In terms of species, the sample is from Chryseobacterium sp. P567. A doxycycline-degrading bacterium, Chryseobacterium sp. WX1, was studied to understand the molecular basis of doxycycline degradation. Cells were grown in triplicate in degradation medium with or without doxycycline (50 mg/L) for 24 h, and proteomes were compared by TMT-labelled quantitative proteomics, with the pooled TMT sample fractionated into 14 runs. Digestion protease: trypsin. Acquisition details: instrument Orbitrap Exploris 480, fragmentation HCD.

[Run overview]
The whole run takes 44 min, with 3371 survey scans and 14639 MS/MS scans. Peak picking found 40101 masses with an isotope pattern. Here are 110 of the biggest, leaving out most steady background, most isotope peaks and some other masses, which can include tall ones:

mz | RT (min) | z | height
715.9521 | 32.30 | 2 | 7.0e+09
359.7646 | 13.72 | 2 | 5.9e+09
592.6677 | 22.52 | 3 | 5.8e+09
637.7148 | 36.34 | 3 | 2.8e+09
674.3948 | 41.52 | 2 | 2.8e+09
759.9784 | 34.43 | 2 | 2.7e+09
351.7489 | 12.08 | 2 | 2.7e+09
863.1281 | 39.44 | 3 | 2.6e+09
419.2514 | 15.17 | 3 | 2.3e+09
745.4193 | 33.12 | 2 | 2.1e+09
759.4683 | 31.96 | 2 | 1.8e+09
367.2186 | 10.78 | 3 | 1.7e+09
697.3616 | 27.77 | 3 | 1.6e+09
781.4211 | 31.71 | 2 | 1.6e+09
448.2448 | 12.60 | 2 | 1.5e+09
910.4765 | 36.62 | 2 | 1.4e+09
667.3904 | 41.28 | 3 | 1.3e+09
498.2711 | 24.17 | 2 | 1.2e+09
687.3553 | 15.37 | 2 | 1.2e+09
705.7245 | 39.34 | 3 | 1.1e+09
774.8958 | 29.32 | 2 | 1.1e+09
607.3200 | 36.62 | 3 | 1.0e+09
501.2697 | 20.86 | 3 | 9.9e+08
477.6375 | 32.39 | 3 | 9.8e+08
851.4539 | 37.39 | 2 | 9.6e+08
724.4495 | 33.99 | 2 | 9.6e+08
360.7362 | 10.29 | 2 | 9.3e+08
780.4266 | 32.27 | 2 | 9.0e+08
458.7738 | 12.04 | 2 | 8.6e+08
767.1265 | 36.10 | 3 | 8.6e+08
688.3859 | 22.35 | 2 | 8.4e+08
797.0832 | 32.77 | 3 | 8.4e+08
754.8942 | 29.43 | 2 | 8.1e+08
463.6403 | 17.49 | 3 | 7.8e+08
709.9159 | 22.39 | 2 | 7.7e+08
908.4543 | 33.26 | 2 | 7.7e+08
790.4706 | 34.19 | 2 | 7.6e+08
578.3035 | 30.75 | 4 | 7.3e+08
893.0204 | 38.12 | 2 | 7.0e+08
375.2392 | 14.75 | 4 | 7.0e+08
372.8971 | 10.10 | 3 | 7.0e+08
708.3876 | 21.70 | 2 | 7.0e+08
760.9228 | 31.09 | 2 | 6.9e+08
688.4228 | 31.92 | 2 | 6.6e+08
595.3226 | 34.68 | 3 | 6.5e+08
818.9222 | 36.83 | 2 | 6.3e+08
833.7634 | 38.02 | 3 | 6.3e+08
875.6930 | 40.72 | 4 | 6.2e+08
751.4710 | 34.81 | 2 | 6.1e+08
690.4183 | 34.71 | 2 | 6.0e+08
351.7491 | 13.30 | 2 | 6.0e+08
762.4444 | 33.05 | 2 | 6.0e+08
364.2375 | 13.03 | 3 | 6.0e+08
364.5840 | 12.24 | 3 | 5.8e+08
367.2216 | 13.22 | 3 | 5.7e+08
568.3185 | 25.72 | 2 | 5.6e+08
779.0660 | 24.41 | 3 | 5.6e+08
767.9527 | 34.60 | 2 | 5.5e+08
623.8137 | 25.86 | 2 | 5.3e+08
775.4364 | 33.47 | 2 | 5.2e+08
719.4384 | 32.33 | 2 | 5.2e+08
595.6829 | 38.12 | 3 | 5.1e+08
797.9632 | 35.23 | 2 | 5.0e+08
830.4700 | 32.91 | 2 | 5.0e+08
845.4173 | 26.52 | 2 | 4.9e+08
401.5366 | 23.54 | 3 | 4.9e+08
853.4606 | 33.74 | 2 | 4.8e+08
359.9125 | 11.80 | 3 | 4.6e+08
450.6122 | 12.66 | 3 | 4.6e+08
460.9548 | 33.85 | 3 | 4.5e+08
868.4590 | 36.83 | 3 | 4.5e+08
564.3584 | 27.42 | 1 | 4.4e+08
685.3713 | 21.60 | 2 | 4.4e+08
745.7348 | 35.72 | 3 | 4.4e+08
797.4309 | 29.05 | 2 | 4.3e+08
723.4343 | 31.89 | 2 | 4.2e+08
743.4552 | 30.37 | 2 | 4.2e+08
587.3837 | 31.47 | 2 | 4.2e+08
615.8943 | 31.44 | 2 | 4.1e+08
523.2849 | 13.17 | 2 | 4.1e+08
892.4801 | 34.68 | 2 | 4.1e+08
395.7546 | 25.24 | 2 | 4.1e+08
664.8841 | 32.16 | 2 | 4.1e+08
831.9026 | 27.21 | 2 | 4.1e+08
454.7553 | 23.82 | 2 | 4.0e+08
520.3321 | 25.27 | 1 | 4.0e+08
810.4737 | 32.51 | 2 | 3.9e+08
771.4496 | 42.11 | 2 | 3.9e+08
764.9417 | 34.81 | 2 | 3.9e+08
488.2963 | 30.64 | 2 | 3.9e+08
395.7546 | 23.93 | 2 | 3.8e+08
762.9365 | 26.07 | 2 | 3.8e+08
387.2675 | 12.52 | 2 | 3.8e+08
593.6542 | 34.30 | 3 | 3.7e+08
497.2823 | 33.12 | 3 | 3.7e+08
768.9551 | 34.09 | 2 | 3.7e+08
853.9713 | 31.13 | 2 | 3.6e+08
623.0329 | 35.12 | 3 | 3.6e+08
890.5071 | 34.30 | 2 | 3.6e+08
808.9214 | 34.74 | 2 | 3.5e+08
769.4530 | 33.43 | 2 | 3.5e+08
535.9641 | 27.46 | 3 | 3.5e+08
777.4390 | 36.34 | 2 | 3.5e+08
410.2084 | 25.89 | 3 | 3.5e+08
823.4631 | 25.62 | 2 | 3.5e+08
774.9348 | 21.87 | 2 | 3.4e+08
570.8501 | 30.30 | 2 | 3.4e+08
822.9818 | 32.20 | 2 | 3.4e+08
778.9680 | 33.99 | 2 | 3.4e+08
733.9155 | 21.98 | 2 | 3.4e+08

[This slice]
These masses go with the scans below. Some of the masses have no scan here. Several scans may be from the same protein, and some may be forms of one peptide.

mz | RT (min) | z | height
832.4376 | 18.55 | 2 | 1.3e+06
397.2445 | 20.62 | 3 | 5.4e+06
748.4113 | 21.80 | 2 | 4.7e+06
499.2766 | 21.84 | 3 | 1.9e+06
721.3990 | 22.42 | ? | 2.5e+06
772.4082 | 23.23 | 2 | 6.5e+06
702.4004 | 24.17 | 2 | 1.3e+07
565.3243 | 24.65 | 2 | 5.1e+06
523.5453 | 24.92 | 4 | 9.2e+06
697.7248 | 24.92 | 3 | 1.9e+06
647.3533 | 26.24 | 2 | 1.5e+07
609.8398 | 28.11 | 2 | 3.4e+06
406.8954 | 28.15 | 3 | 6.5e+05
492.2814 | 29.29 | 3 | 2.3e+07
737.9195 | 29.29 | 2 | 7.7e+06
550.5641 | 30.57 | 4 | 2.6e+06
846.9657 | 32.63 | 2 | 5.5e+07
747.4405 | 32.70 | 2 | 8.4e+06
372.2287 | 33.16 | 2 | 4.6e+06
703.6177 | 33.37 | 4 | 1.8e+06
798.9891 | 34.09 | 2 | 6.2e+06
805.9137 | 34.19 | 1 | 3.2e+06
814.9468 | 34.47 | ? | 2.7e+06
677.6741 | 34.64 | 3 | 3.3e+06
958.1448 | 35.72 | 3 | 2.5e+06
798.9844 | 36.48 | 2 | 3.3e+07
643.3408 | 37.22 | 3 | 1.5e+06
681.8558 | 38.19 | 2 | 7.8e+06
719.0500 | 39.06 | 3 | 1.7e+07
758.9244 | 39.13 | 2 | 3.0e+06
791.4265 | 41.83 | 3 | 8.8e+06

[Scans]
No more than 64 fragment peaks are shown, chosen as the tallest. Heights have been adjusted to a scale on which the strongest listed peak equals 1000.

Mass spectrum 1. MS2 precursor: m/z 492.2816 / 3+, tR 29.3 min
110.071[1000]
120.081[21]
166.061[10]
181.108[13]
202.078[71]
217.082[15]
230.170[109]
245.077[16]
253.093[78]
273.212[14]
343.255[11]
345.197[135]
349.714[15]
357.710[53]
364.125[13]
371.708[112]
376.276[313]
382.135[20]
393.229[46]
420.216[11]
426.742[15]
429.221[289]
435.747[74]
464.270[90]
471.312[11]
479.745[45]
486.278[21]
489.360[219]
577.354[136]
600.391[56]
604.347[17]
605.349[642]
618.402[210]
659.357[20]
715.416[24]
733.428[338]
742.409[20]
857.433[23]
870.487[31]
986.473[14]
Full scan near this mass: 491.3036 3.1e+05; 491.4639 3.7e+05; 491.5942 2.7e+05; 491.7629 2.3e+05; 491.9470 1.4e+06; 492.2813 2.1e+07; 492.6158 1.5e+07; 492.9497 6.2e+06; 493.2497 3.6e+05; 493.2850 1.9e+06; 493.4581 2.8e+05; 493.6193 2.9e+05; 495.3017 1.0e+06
Peaks accounted for:
mz,ion
110.071,immonium H
120.081,immonium F
217.082,int(DE-CO)
230.170,cleaved tag
245.077,int(DE)
253.093,int(HD)
345.197,b1
364.125,int(HDE-H2O)
371.708,b4 2+
376.276,y1
382.135,int(HDE)
420.216,b5-H2O 2+
426.742,y5-H2O 2+
429.221,b5 2+
435.747,y5 2+
464.270,a2
486.278,p-H2O 3+
489.360,y2
577.354,a3
600.391,y3-H2O
605.349,b3
618.402,y3
715.416,y4-H2O
733.428,y4
742.409,b4
857.433,b5
870.487,y5
986.473,b6
Proposed peptides:
* [TMT6plex]-DFLHDEIK[TMT6plex] 99%
Protein: Riboflavin biosynthesis protein (EU348_11325, A0A411DMY9, Chryseobacterium indologenes)

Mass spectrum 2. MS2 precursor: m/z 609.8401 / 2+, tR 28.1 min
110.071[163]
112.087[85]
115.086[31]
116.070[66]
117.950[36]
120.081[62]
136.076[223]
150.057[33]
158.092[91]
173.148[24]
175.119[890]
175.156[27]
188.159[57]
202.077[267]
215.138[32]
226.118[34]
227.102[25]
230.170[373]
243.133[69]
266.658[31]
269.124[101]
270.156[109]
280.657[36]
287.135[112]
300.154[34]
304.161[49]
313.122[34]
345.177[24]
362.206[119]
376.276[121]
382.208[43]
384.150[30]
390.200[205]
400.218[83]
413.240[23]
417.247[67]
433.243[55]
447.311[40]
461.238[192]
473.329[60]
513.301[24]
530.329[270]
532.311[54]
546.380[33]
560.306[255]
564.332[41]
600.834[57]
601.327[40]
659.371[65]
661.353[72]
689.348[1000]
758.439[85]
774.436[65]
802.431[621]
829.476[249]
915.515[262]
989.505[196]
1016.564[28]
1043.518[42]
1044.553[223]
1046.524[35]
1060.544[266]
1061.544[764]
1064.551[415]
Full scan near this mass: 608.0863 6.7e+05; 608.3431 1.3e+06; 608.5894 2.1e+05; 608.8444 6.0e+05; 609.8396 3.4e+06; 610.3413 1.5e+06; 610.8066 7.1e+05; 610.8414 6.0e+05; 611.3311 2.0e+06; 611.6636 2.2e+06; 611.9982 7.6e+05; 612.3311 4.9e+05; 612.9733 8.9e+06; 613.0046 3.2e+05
Peaks accounted for:
mz,ion
112.087,immonium R-NH3
158.092,y1-NH3
175.119,y1
215.138,int(EI-CO)
230.170,cleaved tag
243.133,int(EI)
287.135,y2-NH3
300.154,int(AVE)
304.161,y2
362.206,a1
390.200,b1
400.218,y3-NH3
413.240,int(AVEI)
417.247,y3
433.243,a2
461.238,b2
513.301,y4-NH3
530.329,y4
532.311,a3
560.306,b3
600.834,p-H2O 2+
601.327,p-NH3 2+
659.371,y5
661.353,a4
689.348,b4
758.439,y6
774.436,a5
802.431,b5
829.476,y7
915.515,b6
1016.564,a7
1044.553,b7
Proposed peptides:
* [TMT6plex]-C[Carbamidomethyl]AVEILER 99%
Protein: a variant or close relative of methylmalonyl-CoA mutase (EU348_13470, A0A411DP90, Chryseobacterium indologenes)

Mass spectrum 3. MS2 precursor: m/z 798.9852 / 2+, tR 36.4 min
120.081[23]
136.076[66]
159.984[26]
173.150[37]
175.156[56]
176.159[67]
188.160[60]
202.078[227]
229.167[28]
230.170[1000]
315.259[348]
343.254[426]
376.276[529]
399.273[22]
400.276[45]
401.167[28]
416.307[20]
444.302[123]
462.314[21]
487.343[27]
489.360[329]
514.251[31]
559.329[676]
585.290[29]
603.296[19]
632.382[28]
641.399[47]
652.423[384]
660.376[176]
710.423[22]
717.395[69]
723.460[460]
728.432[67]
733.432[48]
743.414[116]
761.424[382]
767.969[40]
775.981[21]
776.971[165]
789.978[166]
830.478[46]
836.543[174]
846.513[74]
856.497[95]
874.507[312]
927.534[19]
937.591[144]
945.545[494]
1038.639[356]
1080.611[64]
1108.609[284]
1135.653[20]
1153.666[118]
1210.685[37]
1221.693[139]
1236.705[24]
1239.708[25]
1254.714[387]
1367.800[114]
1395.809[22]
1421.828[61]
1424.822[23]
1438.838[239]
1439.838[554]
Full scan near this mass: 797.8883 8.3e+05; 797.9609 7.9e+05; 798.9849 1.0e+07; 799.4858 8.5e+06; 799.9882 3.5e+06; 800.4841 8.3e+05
Peaks accounted for:
mz,ion
136.076,immonium Y
230.170,cleaved tag
315.259,a1
343.254,b1
376.276,y1
416.307,a2
444.302,b2
489.360,y2
559.329,b3
632.382,a4
652.423,y3
660.376,b4
723.460,y4
733.432,a5
743.414,b5-H2O
761.424,b5
789.978,p-H2O 2+
836.543,y5
846.513,a6
856.497,b6-H2O
874.507,b6
927.534,b7-H2O
937.591,y6
945.545,b7
1038.639,y7
1080.611,a8
1108.609,b8
1135.653,y8-H2O
1153.666,y8
1221.693,b9
1236.705,y9-H2O
1254.714,y9
Proposed peptides:
* [TMT6plex]-ITDTTIAYLK[TMT6plex] 99%
Protein: Uroporphyrinogen decarboxylase (hemE, A0AAD0Z1J4, Chryseobacterium indologenes)

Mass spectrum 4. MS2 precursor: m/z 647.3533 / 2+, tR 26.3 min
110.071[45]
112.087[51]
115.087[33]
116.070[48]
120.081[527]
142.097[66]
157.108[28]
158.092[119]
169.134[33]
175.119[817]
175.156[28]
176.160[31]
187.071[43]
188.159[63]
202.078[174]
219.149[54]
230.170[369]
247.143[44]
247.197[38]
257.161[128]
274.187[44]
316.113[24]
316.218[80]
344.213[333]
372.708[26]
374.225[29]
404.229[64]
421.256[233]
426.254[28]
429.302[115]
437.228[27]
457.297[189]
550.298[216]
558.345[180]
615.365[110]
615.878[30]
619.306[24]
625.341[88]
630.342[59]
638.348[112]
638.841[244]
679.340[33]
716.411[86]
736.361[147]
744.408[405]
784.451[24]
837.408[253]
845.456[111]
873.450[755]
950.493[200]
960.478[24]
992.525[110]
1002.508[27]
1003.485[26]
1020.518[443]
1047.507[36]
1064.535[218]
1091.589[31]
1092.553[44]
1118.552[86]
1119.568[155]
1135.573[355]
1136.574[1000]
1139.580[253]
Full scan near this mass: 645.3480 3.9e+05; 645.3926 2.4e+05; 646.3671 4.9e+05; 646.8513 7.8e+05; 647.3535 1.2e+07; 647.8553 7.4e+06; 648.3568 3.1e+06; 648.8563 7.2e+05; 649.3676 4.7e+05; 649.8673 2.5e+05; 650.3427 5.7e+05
Peaks accounted for:
mz,ion
112.087,immonium R-NH3
120.081,immonium F
157.108,y1-H2O
158.092,y1-NH3
175.119,y1
187.071,int(GE)
219.149,int(FV-CO)
230.170,cleaved tag
247.143,int(FV)
257.161,y2-NH3
274.187,y2
316.113,int(GEE)
316.218,a1
344.213,b1
404.229,y3-NH3
421.256,y3
429.302,a2
457.297,b2
550.298,y4
558.345,b3
615.365,b4
638.348,p-H2O 2+
638.841,p-NH3 2+
679.340,y5
716.411,a5
736.361,y6
744.408,b5
837.408,y7
845.456,a6
873.450,b6
950.493,y8
992.525,a7
1002.508,b7-H2O
1003.485,b7-NH3
1020.518,b7
Proposed peptides:
* [TMT6plex]-NLTGEEFVR 99%
Protein: Riboflavin biosynthesis protein (EU348_11325, A0A411DMY9, Chryseobacterium indologenes)

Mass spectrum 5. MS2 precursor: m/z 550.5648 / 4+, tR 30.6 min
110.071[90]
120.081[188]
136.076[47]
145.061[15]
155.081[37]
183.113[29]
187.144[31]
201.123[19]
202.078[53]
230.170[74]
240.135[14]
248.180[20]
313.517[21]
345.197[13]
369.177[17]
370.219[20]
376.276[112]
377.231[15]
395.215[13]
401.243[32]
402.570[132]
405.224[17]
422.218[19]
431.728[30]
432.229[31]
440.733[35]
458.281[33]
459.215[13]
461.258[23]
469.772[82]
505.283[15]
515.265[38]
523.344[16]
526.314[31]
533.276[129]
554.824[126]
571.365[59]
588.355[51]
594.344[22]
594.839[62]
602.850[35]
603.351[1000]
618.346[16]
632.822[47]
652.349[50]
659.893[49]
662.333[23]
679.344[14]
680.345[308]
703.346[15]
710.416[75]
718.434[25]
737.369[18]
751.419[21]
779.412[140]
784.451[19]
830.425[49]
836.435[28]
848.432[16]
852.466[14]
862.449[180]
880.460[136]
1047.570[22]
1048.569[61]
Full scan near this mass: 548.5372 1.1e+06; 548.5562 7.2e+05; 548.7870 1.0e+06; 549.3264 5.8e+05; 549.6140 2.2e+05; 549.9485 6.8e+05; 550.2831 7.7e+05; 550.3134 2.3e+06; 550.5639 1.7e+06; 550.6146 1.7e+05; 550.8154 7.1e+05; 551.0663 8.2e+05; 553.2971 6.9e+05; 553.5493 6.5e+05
Peaks accounted for:
mz,ion
110.071,immonium H
120.081,immonium F
155.081,int(PG)
183.113,int(VT-H2O)
201.123,int(VT)
230.170,cleaved tag
313.517,y6 3+
345.197,b1
370.219,y8 3+
376.276,y1
401.243,y5 2+
402.570,y9 3+
405.224,int(PGLH)
432.229,b2
461.258,y6-NH3 2+
469.772,y6 2+
505.283,a3
515.265,b3-H2O
526.314,y7 2+
533.276,b3
554.824,y8 2+
588.355,y3
594.344,y9-H2O 2+
594.839,y9-NH3 2+
603.351,y9 2+
618.346,int(PGLHGR)
652.349,a4
659.893,y10 2+
662.333,b4-H2O
680.345,b4
710.416,y11 2+
751.419,a5
779.412,b5
784.451,y5-NH3
852.466,a6
862.449,b6-H2O
880.460,b6
Proposed peptides:
* [TMT6plex]-DSTFVTIPGLHGRPDK[TMT6plex] with an M+1 precursor 99%
Protein: Cell division protein FtsA (ftsA, A0A411DSB3, Chryseobacterium indologenes)

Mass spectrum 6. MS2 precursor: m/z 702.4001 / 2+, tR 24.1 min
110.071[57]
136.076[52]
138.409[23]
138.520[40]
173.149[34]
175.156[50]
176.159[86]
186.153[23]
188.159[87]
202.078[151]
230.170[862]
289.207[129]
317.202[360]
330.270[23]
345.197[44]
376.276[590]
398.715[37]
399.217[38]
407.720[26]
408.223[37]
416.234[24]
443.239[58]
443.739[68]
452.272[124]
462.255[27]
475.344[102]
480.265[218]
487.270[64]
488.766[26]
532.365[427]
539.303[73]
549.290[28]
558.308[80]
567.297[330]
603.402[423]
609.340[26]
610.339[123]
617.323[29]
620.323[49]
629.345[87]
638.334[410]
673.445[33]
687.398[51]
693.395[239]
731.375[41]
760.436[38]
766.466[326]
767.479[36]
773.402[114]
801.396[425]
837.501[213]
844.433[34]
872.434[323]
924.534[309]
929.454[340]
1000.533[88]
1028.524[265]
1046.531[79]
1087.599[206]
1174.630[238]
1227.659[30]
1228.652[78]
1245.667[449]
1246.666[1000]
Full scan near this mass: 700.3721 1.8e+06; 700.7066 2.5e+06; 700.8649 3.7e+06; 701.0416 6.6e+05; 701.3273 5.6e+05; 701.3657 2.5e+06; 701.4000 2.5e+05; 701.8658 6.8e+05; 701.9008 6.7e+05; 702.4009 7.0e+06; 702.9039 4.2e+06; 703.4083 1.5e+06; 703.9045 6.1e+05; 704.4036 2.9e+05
Peaks accounted for:
mz,ion
136.076,immonium Y
230.170,cleaved tag
289.207,a1
317.202,b1
376.276,y1
452.272,a2
462.255,b2-H2O
475.344,y2
480.265,b2
532.365,y3
539.303,a3
549.290,b3-H2O
567.297,b3
603.402,y4
610.339,a4
620.323,b4-H2O
638.334,b4
693.395,p-H2O 2+
766.466,y5
773.402,a5
801.396,b5
837.501,y6
872.434,b6
924.534,y7
929.454,b7
1000.533,a8
1028.524,b8
1087.599,y8
Proposed peptides:
* [TMT6plex]-SYSAYAGVK[TMT6plex] 99%
Protein: cytochrome-c oxidase (ccoN, A0A411DP13, Chryseobacterium indologenes)

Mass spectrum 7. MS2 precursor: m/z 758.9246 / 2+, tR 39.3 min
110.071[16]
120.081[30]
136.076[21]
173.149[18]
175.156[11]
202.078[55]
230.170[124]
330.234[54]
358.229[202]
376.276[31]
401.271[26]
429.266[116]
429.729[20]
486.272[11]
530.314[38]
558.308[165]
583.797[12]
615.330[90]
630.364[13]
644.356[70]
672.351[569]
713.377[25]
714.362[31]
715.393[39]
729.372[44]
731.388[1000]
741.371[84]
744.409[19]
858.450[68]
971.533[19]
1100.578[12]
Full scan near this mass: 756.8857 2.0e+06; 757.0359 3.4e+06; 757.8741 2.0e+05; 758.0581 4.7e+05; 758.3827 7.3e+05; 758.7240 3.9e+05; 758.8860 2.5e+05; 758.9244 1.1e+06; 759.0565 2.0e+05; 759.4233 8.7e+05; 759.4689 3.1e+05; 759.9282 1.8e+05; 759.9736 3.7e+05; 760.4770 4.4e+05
Peaks accounted for:
mz,ion
230.170,cleaved tag
630.364,b4
744.409,b5
858.450,b6
971.533,b7
1100.578,b8
Proposed peptides:
* [TMT6plex]-IGTENNLETAIL 90%
Protein: Riboflavin biosynthesis protein (EU348_11325, A0A411DMY9, Chryseobacterium indologenes)

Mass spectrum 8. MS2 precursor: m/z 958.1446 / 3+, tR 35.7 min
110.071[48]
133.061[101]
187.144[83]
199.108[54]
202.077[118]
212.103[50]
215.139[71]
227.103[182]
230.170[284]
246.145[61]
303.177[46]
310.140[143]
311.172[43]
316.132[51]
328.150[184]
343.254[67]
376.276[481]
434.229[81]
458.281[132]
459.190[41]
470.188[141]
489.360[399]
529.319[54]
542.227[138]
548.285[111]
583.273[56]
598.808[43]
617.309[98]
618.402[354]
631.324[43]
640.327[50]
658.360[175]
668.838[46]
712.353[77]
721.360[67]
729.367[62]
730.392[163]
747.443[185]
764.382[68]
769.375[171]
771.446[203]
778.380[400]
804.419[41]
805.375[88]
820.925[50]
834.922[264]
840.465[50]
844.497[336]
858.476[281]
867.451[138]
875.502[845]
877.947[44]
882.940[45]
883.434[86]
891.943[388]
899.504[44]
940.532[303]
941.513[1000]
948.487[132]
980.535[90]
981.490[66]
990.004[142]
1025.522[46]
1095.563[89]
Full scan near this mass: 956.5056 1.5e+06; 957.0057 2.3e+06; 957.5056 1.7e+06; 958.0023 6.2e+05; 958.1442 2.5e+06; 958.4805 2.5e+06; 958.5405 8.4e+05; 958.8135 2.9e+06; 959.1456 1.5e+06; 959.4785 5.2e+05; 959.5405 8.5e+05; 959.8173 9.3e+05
Peaks accounted for:
mz,ion
110.071,immonium H
133.061,y1
230.170,cleaved tag
246.145,y2
310.140,int(PET-H2O)
328.150,int(PET)
434.229,b6 2+
459.190,int(PETM)
548.285,b8 2+
598.808,b9 2+
617.309,b4
640.327,b10-H2O 2+
668.838,b11-H2O 2+
712.353,b12-H2O 2+
721.360,b12 2+
730.392,b5
769.375,b13-H2O 2+
778.380,b13 2+
805.375,y7
834.922,b14 2+
867.451,b6
882.940,b15-H2O 2+
883.434,b15-NH3 2+
891.943,b15 2+
948.487,b16 2+
980.535,b7
990.004,b17-H2O 2+
1025.522,b18-H2O 2+
1095.563,b8
Proposed peptides:
* [TMT6plex]-SGNEIHLDTTGSNINITAPETMTLN 99%
Protein: Vgr family protein (EU348_11690, A0A411DN57, Chryseobacterium indologenes)

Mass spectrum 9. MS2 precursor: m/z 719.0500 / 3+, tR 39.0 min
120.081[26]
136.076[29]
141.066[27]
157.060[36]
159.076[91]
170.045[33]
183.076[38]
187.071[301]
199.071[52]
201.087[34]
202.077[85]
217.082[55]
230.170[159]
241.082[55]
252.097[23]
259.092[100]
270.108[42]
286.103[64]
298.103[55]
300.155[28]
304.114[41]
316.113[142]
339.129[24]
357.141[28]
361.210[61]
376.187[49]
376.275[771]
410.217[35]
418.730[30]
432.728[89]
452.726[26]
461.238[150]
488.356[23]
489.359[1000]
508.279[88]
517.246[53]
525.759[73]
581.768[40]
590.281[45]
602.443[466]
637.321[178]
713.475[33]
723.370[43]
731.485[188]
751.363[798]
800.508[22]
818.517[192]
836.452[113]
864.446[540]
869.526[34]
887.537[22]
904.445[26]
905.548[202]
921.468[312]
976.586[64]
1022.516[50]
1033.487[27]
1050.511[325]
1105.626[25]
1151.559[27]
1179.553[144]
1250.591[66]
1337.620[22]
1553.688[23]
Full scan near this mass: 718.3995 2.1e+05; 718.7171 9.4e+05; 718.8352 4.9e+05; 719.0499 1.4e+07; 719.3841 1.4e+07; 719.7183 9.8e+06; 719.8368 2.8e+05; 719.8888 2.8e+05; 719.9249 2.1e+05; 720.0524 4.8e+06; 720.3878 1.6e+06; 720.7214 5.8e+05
Peaks accounted for:
mz,ion
120.081,immonium F
141.066,int(AS-H2O)
159.076,int(AS)
183.076,int(EA-H2O)
187.071,int(GE)
199.071,int(SE-H2O)
201.087,int(EA)
217.082,int(SE)
230.170,cleaved tag
241.082,int(EE-H2O)
259.092,int(EE)
286.103,int(SSE-H2O)
298.103,int(GEE-H2O)
300.155,int(IGE)
304.114,int(SSE)
316.113,int(GEE)
361.210,b1
376.275,y1
489.359,y2
508.279,b2
602.443,y3
637.321,b3
713.475,y4-H2O
723.370,a4
731.485,y4
751.363,b4
800.508,y5-H2O
818.517,y5
836.452,a5
864.446,b5
887.537,y6-H2O
904.445,b6-NH3
905.548,y6
921.468,b6
976.586,y7
1022.516,a7
1033.487,b7-NH3
1050.511,b7
1105.626,y8
1151.559,a8
1179.553,b8
1250.591,b9
1337.620,b10
1553.688,b12
Proposed peptides:
* [TMT6plex]-MFENIGEEASSEIIK[TMT6plex] 99%
Protein: SDR family oxidoreductase (EU348_17385, A0A411DR46, Chryseobacterium indologenes)

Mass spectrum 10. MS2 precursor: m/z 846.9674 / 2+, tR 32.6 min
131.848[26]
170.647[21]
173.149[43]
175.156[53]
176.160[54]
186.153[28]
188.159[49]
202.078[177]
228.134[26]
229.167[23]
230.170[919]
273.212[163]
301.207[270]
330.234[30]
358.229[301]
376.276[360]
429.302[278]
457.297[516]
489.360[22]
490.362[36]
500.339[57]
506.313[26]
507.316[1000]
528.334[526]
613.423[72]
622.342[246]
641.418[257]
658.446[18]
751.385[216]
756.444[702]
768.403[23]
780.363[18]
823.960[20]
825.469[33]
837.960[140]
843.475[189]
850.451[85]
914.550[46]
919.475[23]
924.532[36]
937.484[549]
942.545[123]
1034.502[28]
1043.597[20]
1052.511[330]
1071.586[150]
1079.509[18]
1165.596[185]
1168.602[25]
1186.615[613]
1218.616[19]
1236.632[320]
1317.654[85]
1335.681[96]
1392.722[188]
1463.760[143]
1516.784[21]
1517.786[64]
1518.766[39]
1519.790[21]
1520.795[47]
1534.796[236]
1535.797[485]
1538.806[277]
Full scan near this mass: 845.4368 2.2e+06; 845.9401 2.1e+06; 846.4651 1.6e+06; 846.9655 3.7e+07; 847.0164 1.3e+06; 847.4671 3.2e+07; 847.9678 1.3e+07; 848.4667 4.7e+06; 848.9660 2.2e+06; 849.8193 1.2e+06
Peaks accounted for:
mz,ion
228.134,int(GVA)
230.170,cleaved tag
273.212,a1
301.207,b1
330.234,a2
358.229,b2
376.276,y1
429.302,a3
457.297,b3
500.339,a4
507.316,y2
528.334,b4
613.423,a5
622.342,y3
641.418,b5
751.385,y4
756.444,b6
825.469,b7-H2O
837.960,p-H2O 2+
843.475,b7
850.451,y5
914.550,a8
919.475,y6-H2O
924.532,b8-H2O
937.484,y6
942.545,b8
1034.502,y7-H2O
1043.597,a9
1052.511,y7
1071.586,b9
1165.596,y8
1168.602,b10-H2O
1186.615,b10
1218.616,y9-H2O
1236.632,y9
1317.654,b11
1392.722,y11
Proposed peptides:
* [TMT6plex]-AGVAIDSVEDMK[TMT6plex] 99%
Protein: methylmalonyl-CoA mutase (EU348_13470, A0A411DP90, Chryseobacterium indologenes)

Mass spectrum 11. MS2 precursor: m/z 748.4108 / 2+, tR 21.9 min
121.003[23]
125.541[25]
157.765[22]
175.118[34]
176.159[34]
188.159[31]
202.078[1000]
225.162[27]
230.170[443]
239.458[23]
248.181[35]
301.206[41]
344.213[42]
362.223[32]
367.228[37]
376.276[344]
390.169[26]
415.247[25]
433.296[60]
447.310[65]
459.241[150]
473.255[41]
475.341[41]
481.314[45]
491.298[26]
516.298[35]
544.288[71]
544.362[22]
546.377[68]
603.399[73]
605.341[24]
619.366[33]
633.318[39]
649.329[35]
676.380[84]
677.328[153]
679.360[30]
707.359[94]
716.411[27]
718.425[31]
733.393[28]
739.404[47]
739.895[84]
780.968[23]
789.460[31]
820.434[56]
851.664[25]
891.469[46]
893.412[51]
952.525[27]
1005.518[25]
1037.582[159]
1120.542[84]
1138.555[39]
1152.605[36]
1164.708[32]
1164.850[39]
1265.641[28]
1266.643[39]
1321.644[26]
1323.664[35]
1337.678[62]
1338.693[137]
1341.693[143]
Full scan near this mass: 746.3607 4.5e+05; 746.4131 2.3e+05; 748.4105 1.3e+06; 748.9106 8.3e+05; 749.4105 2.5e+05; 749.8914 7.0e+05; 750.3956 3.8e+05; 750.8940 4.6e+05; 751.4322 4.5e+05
Peaks accounted for:
mz,ion
230.170,cleaved tag
301.206,b1
376.276,y1
415.247,b2
491.298,y2
516.298,a3
544.288,b3
605.341,y3
676.380,y4
679.360,a4
707.359,b4
739.404,p-H2O 2+
739.895,p-NH3 2+
789.460,y5
820.434,b5
891.469,b6
952.525,y6
1005.518,b7
1120.542,b8
Proposed peptides:
* [TMT6plex]-ANEYIANDK[TMT6plex] 99%
Protein: Cell division protein FtsA (ftsA, A0A411DSB3, Chryseobacterium indologenes)

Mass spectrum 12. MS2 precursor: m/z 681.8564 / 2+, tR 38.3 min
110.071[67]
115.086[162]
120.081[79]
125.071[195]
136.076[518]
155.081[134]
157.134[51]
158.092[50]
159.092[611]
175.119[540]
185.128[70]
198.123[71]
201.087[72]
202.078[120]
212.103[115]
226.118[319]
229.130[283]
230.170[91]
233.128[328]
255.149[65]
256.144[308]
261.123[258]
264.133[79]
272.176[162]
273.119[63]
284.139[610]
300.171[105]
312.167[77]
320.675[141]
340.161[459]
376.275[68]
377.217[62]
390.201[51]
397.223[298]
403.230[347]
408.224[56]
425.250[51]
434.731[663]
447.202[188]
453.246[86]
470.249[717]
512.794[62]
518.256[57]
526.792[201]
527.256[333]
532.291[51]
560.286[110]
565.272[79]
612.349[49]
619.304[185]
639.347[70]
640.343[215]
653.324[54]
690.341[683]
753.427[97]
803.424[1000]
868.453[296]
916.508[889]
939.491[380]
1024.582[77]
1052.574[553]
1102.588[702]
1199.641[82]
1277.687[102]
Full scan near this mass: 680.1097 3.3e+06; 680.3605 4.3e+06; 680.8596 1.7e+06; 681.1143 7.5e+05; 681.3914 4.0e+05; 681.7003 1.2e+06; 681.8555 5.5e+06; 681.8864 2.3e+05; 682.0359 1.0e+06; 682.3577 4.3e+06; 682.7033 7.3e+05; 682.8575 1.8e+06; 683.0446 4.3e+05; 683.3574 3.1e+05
Peaks accounted for:
mz,ion
136.076,immonium Y
157.134,int(IA-CO)
158.092,y1-NH3
159.092,immonium W
175.119,y1
185.128,int(IA)
233.128,a2
256.144,int(PW-CO)
261.123,b2
272.176,int(WL-CO)
273.119,y2-NH3
284.139,int(PW)
300.171,int(WL)
397.223,int(PWL)
403.230,y3
447.202,b3
518.256,y4
532.291,a4
560.286,b4
619.304,y5
690.341,y6
803.424,y7
916.508,y8
1102.588,y9
1199.641,y10
Proposed peptides:
* YPWLIATDLDR 99%
Protein: cytochrome-c oxidase (ccoN, A0A411DP13, Chryseobacterium indologenes)

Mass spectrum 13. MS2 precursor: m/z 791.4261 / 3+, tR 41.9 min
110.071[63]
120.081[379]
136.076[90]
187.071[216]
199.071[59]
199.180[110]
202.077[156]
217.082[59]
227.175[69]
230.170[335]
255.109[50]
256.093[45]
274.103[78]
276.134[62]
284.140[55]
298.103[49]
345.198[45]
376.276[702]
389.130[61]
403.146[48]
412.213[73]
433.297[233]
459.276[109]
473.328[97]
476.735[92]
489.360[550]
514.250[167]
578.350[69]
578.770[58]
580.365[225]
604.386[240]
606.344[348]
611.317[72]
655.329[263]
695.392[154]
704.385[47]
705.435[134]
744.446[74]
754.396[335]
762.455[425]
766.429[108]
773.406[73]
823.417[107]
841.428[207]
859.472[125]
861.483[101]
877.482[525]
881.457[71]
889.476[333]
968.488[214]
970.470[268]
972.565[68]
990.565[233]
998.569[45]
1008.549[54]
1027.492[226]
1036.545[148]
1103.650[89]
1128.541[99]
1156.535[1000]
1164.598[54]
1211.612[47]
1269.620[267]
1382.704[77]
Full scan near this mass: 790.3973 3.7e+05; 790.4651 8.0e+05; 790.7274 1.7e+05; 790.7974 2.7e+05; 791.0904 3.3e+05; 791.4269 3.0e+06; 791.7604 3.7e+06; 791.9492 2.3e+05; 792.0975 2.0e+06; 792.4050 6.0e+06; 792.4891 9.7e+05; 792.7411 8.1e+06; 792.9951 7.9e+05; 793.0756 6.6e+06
Peaks accounted for:
mz,ion
120.081,immonium F
136.076,immonium Y
187.071,int(EG)
199.071,int(SE-H2O)
199.180,int(IL-CO)
217.082,int(SE)
227.175,int(IL)
230.170,cleaved tag
256.093,int(SEG-H2O)
274.103,int(SEG)
376.276,y1
389.130,int(DGTD)
403.146,int(SEGE)
489.360,y2
604.386,y3
655.329,b3
705.435,y4
744.446,y5-H2O
754.396,b4
762.455,y5
766.429,y12 2+
823.417,b5-H2O
841.428,b5
859.472,y14 2+
877.482,y6
970.470,b6
972.565,y7-H2O
990.565,y7
1027.492,b7
1103.650,y8
1128.541,a8
1156.535,b8
1269.620,b9
1382.704,b10
Proposed peptides:
* [TMT6plex]-FYDVSEGEILIDGTDIK[TMT6plex] 99%
Protein: ABC transporter ATP-binding protein (EG352_16275, A0AAD0YYD1, Chryseobacterium indologenes)

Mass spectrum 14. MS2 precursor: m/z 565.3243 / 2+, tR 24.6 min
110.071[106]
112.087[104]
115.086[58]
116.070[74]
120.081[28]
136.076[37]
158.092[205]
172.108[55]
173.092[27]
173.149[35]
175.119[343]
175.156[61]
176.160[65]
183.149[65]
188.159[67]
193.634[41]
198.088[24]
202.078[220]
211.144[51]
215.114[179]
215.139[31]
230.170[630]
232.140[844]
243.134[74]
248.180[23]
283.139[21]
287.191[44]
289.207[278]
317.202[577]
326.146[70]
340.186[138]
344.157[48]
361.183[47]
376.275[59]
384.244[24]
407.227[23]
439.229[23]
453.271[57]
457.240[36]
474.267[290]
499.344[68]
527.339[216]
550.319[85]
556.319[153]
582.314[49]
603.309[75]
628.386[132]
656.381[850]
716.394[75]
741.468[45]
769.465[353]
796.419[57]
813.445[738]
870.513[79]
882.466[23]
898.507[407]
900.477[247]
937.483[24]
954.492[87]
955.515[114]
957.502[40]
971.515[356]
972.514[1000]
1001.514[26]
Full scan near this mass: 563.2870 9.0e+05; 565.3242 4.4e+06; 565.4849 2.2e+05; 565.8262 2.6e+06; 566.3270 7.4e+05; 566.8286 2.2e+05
Peaks accounted for:
mz,ion
112.087,immonium R-NH3
158.092,y1-NH3
175.119,y1
183.149,int(PL-CO)
211.144,int(PL)
215.114,y2-NH3
215.139,int(LE-CO)
230.170,cleaved tag
232.140,y2
243.134,int(LE)
289.207,a1
317.202,b1
340.186,int(PLE)
344.157,y3-NH3
361.183,y3
407.227,y7 2+
453.271,int(PLEL)
457.240,y4-NH3
474.267,y4
499.344,a3
527.339,b3
556.319,p-H2O 2+
582.314,int(PLELE)
603.309,y5
628.386,a4
656.381,b4
716.394,y6
741.468,a5
769.465,b5
796.419,y7-NH3
813.445,y7
870.513,a6
898.507,b6
Proposed peptides:
* [TMT6plex]-SPLELEGR 99%
Protein: cytochrome-c oxidase (ccoN, A0A411DP13, Chryseobacterium indologenes)

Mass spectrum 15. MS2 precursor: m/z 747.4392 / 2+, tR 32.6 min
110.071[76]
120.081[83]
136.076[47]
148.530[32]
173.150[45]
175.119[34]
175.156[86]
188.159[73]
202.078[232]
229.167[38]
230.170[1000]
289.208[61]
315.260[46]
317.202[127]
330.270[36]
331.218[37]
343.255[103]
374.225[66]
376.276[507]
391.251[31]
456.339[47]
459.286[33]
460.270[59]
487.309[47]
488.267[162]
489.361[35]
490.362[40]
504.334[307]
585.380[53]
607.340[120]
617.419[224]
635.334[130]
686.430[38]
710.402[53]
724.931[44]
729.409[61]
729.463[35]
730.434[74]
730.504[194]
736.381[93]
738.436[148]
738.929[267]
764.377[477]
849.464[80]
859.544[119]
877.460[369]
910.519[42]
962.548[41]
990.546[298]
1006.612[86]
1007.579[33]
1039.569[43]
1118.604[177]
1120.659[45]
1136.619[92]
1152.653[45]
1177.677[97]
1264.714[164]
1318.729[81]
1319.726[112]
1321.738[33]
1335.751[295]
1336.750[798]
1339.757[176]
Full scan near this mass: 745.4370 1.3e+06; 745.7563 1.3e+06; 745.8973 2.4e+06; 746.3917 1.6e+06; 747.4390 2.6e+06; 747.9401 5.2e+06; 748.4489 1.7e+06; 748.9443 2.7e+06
Peaks accounted for:
mz,ion
120.081,immonium F
230.170,cleaved tag
289.208,a1
317.202,b1
374.225,b2
376.276,y1
460.270,a3
487.309,y2-NH3
488.267,b3
504.334,y2
607.340,a4
617.419,y3
635.334,b4
730.504,y4
736.381,a5
738.436,p-H2O 2+
738.929,p-NH3 2+
764.377,b5
849.464,a6
859.544,y5
877.460,b6
962.548,a7
990.546,b7
1006.612,y6
1118.604,b8
1120.659,y7
1177.677,y8
Proposed peptides:
* [TMT6plex]-SGNFELLQK[TMT6plex] 99%
Protein: Riboflavin biosynthesis protein (EU348_11325, A0A411DMY9, Chryseobacterium indologenes)

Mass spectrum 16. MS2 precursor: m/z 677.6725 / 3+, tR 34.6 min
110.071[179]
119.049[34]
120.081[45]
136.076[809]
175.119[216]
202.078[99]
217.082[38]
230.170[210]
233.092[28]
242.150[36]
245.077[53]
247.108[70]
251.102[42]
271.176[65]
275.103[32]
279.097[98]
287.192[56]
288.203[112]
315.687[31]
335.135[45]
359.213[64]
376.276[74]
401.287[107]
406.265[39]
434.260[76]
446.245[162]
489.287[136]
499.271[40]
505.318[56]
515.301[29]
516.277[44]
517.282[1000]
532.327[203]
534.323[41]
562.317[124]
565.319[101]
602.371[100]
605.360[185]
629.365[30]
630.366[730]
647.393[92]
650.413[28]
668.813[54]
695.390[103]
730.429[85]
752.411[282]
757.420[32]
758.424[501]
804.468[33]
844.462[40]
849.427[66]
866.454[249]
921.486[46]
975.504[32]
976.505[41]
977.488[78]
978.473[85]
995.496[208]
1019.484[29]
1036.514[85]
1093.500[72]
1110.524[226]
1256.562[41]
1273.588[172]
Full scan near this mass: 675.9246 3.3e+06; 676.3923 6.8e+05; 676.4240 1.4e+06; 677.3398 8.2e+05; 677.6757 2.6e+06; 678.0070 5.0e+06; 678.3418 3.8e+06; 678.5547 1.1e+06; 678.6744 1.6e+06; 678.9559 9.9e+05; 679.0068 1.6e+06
Peaks accounted for:
mz,ion
136.076,immonium Y
175.119,y1
217.082,int(DE-CO)
230.170,cleaved tag
242.150,int(LQ)
245.077,int(DE)
251.102,int(YD-CO)
271.176,y2-NH3
279.097,int(YD)
288.203,y2
335.135,int(NGY)
359.213,b1
401.287,y3
446.245,b2
489.287,a3
499.271,b3-H2O
515.301,y4-NH3
517.282,b3
532.327,y4
602.371,a4
630.366,b4
695.390,y5
730.429,a5
752.411,y6
758.424,b5
849.427,y7-NH3
866.454,y7
921.486,b6
977.488,y8-H2O
978.473,y8-NH3
995.496,y8
1019.484,b7-NH3
1036.514,b7
1093.500,y9-NH3
1110.524,y9
1256.562,y10-NH3
1273.588,y10
Proposed peptides:
* [TMT6plex]-ESALQYDENGYMILR 99%
Protein: Phytanoyl-CoA dioxygenase (EU348_21645, A0A411DTK6, Chryseobacterium indologenes)

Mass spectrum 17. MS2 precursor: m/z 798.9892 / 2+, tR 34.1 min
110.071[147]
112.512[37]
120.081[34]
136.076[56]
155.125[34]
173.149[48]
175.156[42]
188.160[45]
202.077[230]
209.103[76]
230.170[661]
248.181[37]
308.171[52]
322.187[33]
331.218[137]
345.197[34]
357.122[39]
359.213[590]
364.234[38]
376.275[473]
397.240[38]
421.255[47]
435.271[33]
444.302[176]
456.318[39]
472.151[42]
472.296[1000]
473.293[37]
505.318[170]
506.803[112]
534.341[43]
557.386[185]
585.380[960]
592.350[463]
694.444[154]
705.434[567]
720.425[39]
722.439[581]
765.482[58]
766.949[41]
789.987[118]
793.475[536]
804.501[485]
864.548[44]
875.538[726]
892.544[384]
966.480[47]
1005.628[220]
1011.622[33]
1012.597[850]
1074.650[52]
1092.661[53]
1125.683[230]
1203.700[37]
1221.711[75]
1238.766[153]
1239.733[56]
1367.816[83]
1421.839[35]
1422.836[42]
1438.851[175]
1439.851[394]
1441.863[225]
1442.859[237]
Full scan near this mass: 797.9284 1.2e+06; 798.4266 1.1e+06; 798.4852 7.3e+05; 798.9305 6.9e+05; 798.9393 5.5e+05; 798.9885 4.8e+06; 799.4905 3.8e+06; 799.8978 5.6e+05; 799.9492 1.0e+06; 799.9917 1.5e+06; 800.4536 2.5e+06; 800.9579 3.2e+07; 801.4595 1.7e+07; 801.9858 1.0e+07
Peaks accounted for:
mz,ion
110.071,immonium H
209.103,int(HA)
230.170,cleaved tag
308.171,int(HAV)
322.187,int(IHA)
331.218,a1
359.213,b1
364.234,int(LIH)
376.275,y1
397.240,b5 2+
421.255,int(IHAV)
435.271,int(LIHA)
444.302,a2
472.296,b2
505.318,y2
506.803,y7 2+
557.386,a3
585.380,b3
592.350,y3
694.444,a4
705.434,y4
722.439,b4
765.482,a5
789.987,p-H2O 2+
793.475,b5
804.501,y5
864.548,a6
875.538,y6
892.544,b6
1005.628,b7
1012.597,y7
1074.650,b8-H2O
1092.661,b8
1125.683,y8
1203.700,b9-H2O
1221.711,b9
1238.766,y9
Proposed peptides:
* [TMT6plex]-ELIHAVLSEK[TMT6plex] 60%
* [TMT6plex]-EIIHAVLSEK[TMT6plex] 35%
Protein: UDP-N-acetylmuramoyl-tripeptide--D-alanyl-D-alanine ligase (murF, A0A411DIW2, Chryseobacterium indologenes)

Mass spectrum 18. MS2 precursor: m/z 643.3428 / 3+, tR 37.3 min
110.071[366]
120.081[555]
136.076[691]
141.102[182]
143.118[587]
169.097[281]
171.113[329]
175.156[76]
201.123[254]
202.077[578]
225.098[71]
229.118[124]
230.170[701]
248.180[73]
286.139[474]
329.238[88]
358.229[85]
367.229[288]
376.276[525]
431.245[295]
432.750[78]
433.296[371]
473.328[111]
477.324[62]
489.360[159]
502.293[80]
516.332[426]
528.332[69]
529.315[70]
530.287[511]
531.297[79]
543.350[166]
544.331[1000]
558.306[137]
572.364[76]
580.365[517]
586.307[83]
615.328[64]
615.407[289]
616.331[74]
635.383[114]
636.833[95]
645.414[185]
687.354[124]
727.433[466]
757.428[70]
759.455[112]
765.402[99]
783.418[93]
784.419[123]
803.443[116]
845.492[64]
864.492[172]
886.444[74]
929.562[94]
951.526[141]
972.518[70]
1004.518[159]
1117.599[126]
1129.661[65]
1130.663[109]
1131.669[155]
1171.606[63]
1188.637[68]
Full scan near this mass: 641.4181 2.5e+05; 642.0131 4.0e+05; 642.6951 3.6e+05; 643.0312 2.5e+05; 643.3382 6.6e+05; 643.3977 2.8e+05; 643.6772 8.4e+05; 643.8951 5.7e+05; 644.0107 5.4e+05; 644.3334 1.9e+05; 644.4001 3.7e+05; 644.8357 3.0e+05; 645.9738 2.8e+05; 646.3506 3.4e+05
Peaks accounted for:
mz,ion
110.071,immonium H
120.081,immonium F
136.076,immonium Y
143.118,a2
171.113,b2
201.123,int(VT)
225.098,int(SH)
229.118,int(LD)
230.170,cleaved tag
286.139,b3
376.276,y1
432.750,y5 2+
433.296,y2
580.365,y3
586.307,y8 2+
636.833,y9 2+
687.354,y10 2+
727.433,y4
765.402,y12 2+
864.492,y5
951.526,y6
1171.606,y8
Proposed peptides:
* GLDLGVTTGYSHFFGK[TMT6plex] 99%
Protein: Outer membrane protein beta-barrel domain-containing protein (AOB46_13150, A0A0N0IVT2, Chryseobacterium indologenes)

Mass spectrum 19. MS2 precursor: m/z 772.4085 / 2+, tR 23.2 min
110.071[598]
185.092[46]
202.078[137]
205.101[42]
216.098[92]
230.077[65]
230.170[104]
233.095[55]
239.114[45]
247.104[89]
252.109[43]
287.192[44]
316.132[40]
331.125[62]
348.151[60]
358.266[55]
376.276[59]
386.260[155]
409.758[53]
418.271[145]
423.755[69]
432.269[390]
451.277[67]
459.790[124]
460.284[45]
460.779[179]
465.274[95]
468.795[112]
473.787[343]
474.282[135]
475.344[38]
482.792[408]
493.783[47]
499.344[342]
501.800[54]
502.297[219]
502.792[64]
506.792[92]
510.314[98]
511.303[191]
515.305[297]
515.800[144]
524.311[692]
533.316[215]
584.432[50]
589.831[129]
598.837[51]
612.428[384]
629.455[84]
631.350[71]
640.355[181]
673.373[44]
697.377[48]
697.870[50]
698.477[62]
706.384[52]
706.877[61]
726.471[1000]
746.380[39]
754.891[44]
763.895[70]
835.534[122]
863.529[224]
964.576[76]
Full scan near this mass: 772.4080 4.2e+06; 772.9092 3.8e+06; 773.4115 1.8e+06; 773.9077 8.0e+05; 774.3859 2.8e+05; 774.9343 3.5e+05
Peaks accounted for:
mz,ion
110.071,immonium H
205.101,int(TM-CO)
216.098,int(TN)
230.077,y2-NH3
230.170,cleaved tag
233.095,int(TM)
239.114,int(HT)
247.104,y2
252.109,int(NH)
287.192,b1
331.125,y3-NH3
348.151,y3
358.266,a2
386.260,b2
423.755,b6-NH3 2+
432.269,b6 2+
473.787,b7-H2O 2+
474.282,b7-NH3 2+
482.792,b7 2+
499.344,b3
524.311,b8-H2O 2+
533.316,b8 2+
584.432,a4
589.831,b9-H2O 2+
598.837,b9 2+
612.428,b4
640.355,b10-H2O 2+
697.377,b11-H2O 2+
697.870,b11-NH3 2+
698.477,a5
706.384,b11 2+
726.471,b5
763.895,p-NH3 2+
835.534,a6
863.529,b6
964.576,b7
Proposed peptides:
* [TMT6plex]-GVLINHTTMTNN 99%
Protein: Hotdog fold thioesterase (EU348_03820, A0A411DJ00, Chryseobacterium indologenes)

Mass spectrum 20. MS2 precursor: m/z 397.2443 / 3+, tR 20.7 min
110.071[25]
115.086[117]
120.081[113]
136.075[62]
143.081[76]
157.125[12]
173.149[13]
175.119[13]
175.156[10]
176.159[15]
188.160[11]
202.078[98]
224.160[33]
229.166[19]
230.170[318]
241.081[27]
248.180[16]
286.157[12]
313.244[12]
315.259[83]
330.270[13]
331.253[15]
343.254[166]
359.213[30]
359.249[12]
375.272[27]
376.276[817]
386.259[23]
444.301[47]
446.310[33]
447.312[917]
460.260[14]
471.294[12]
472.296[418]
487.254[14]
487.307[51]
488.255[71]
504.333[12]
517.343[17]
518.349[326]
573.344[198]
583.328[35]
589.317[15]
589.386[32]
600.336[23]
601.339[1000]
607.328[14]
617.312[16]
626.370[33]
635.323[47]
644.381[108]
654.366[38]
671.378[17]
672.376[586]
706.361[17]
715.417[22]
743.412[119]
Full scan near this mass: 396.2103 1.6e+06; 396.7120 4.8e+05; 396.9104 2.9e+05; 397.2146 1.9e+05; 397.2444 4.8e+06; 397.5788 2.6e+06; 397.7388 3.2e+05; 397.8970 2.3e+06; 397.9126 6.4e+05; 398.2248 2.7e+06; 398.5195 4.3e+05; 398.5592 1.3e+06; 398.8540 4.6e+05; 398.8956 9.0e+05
Peaks accounted for:
mz,ion
115.086,int(AA-CO)
143.081,int(AA)
224.160,y2 2+
230.170,cleaved tag
315.259,a1
343.254,b1
359.249,y1-NH3
376.276,y1
444.301,a2
447.312,y2
472.296,b2
518.349,y3
573.344,a3
583.328,b3-H2O
589.386,y4
601.339,b3
644.381,a4
654.366,b4-H2O
672.376,b4
715.417,a5
743.412,b5
Proposed peptides:
* [TMT6plex]-IEEAAAK[TMT6plex] 99%
Protein: methylmalonyl-CoA mutase (EU348_13470, A0A411DP90, Chryseobacterium indologenes)

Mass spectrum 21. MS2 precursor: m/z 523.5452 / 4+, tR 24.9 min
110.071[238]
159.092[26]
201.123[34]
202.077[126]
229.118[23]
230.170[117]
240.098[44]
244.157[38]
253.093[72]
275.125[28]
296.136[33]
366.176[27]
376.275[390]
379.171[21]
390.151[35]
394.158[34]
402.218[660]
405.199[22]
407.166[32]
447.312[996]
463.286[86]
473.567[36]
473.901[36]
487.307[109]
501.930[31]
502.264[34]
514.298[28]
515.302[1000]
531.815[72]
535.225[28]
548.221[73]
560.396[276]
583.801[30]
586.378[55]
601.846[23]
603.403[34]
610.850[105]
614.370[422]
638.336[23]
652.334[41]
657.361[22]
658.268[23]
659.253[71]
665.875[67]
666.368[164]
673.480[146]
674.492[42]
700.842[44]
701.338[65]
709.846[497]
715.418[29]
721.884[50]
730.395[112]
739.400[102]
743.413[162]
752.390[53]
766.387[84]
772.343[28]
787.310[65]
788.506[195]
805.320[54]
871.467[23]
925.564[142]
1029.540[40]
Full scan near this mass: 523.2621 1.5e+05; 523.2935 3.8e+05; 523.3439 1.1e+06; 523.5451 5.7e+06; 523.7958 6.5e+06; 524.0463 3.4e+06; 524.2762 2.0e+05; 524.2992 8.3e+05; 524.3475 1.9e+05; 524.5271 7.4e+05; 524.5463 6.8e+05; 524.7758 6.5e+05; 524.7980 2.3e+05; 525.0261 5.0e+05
Peaks accounted for:
mz,ion
110.071,immonium H
201.123,int(DI-CO)
229.118,int(DI)
230.170,cleaved tag
253.093,int(HD)
275.125,int(HH)
296.136,int(GTH)
366.176,int(HDL)
376.275,y1
390.151,int(HHD)
402.218,b2
447.312,y2
463.286,y6 2+
473.567,b11 3+
473.901,b11 3+ M+1
487.307,a3
515.302,b3
531.815,y7 2+
560.396,y3
583.801,b9 2+
586.378,a4
601.846,y9-H2O 2+
610.850,y9 2+
614.370,b4
652.334,b10 2+
665.875,y10-H2O 2+
666.368,y10-NH3 2+
673.480,y4
700.842,b11-H2O 2+
701.338,b11-NH3 2+
709.846,b11 2+
715.418,a5
730.395,y11-H2O 2+
739.400,y11 2+
743.413,b5
766.387,b12 2+
788.506,y5
871.467,b6
925.564,y6
1029.540,b8
Proposed peptides:
* [TMT6plex]-GDIVEQGTHHDLIAK[TMT6plex] 99%
Protein: ABC transporter ATP-binding protein (EG352_16275, A0AAD0YYD1, Chryseobacterium indologenes)

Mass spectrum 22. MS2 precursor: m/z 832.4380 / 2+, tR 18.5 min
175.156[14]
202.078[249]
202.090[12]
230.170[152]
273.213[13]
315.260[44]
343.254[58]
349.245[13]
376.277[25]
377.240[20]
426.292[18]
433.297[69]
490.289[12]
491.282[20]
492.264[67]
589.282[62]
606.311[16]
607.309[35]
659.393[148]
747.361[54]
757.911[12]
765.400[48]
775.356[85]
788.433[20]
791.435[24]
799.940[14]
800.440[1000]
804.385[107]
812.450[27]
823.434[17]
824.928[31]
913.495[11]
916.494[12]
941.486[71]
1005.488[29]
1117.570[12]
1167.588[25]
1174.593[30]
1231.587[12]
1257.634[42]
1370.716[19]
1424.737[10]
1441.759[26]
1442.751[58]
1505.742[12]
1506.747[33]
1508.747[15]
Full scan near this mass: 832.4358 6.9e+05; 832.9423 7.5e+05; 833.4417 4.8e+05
Peaks accounted for:
mz,ion
230.170,cleaved tag
315.260,a1
343.254,b1
376.277,y1
426.292,b2-CH4SO
433.297,y2
490.289,b2
659.393,y4
788.433,y5
800.440,p-CH4SO 2+
812.450,b7-CH4SO
823.434,p-H2O 2+
916.494,y6
941.486,b8-CH4SO
1005.488,b8
1117.570,y9
1167.588,b10-CH4SO
1174.593,y10
1231.587,b10
1257.634,y11-CH4SO
Proposed peptides:
* [TMT6plex]-LM[Oxidation]GGGSQEPEGK[TMT6plex] 99%
Protein: YfhO family protein (EU348_03905, A0A411DJ04, Chryseobacterium indologenes)

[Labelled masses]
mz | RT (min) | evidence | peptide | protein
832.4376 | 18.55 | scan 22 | [TMT6plex]-LM[Oxidation]GGGSQEPEGK[TMT6plex] | YfhO family protein (A0A411DJ04)
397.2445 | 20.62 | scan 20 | [TMT6plex]-IEEAAAK[TMT6plex] | methylmalonyl-CoA mutase (A0A411DP90)
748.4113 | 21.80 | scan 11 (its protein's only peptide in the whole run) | [TMT6plex]-ANEYIANDK[TMT6plex] | ftsA (rests on one peptide)
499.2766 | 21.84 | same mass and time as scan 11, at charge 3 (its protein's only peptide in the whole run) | [TMT6plex]-ANEYIANDK[TMT6plex] | ftsA (rests on one peptide)
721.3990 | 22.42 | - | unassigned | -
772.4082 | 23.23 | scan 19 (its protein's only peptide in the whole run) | [TMT6plex]-GVLINHTTMTNN | Hotdog fold thioesterase (A0A411DJ00) (rests on one peptide)
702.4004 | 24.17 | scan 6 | [TMT6plex]-SYSAYAGVK[TMT6plex] | ccoN
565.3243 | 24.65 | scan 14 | [TMT6plex]-SPLELEGR | ccoN
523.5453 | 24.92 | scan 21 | [TMT6plex]-GDIVEQGTHHDLIAK[TMT6plex] | ABC transporter ATP-binding protein (A0AAD0YYD1)
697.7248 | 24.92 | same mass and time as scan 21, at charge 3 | [TMT6plex]-GDIVEQGTHHDLIAK[TMT6plex] | ABC transporter ATP-binding protein (A0AAD0YYD1)
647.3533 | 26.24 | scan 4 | [TMT6plex]-NLTGEEFVR | Riboflavin biosynthesis protein (A0A411DMY9)
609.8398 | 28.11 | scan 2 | [TMT6plex]-C[Carbamidomethyl]AVEILER | a variant or close relative of methylmalonyl-CoA mutase (A0A411DP90)
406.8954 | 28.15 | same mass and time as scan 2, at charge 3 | [TMT6plex]-C[Carbamidomethyl]AVEILER | a variant or close relative of methylmalonyl-CoA mutase (A0A411DP90)
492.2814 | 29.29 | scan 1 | [TMT6plex]-DFLHDEIK[TMT6plex] | Riboflavin biosynthesis protein (A0A411DMY9)
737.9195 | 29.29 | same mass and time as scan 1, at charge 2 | [TMT6plex]-DFLHDEIK[TMT6plex] | Riboflavin biosynthesis protein (A0A411DMY9)
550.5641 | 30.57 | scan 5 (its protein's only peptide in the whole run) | [TMT6plex]-DSTFVTIPGLHGRPDK[TMT6plex] with an M+1 precursor | ftsA (rests on one peptide)
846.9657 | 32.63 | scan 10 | [TMT6plex]-AGVAIDSVEDMK[TMT6plex] | methylmalonyl-CoA mutase (A0A411DP90)
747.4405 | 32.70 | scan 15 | [TMT6plex]-SGNFELLQK[TMT6plex] | Riboflavin biosynthesis protein (A0A411DMY9)
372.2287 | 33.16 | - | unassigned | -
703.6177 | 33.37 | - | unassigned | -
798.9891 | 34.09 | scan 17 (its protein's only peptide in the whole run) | [TMT6plex]-ELIHAVLSEK[TMT6plex] (I or L uncertain) | murF (rests on one peptide)
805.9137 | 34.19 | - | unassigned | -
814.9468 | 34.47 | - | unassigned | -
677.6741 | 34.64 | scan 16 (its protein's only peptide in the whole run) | [TMT6plex]-ESALQYDENGYMILR | Phytanoyl-CoA dioxygenase (A0A411DTK6) (rests on one peptide)
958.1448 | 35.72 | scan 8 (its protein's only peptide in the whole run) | [TMT6plex]-SGNEIHLDTTGSNINITAPETMTLN | Vgr family protein (A0A411DN57) (rests on one peptide)
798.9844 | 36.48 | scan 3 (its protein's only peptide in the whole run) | [TMT6plex]-ITDTTIAYLK[TMT6plex] | hemE (rests on one peptide)
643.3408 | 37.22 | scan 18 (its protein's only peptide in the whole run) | GLDLGVTTGYSHFFGK[TMT6plex] | Outer membrane protein beta-barrel domain-containing protein (A0A0N0IVT2) (rests on one peptide)
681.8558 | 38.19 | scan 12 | YPWLIATDLDR | ccoN
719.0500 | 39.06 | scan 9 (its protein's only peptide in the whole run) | [TMT6plex]-MFENIGEEASSEIIK[TMT6plex] | SDR family oxidoreductase (A0A411DR46) (rests on one peptide)
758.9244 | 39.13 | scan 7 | [TMT6plex]-IGTENNLETAIL | Riboflavin biosynthesis protein (A0A411DMY9)
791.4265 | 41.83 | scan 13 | [TMT6plex]-FYDVSEGEILIDGTDIK[TMT6plex] | ABC transporter ATP-binding protein (A0AAD0YYD1)

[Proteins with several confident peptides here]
- Scans 1, 4, 7 and 15: 4 peptides of Riboflavin biosynthesis protein (EU348_11325, A0A411DMY9, Chryseobacterium indologenes). These scans cover residues 40-51, 99-107, 132-140 and 276-283 of its 306 residues.
- Scans 2, 10 and 20: 3 peptides of methylmalonyl-CoA mutase (EU348_13470, A0A411DP90, Chryseobacterium indologenes) or of its close relatives.
- Scans 5 and 11: 2 peptides of Cell division protein FtsA (ftsA, A0A411DSB3, Chryseobacterium indologenes). These scans cover residues 270-285 and 356-364 of its 461 residues.
- Scans 6, 12 and 14: 3 peptides of cytochrome-c oxidase (ccoN, A0A411DP13, Chryseobacterium indologenes). These scans cover residues 213-221, 559-566 and 653-663 of its 753 residues.
- Scans 13 and 21: 2 peptides of ABC transporter ATP-binding protein (EG352_16275, A0AAD0YYD1, Chryseobacterium indologenes). These scans cover residues 423-439 and 584-598 of its 612 residues.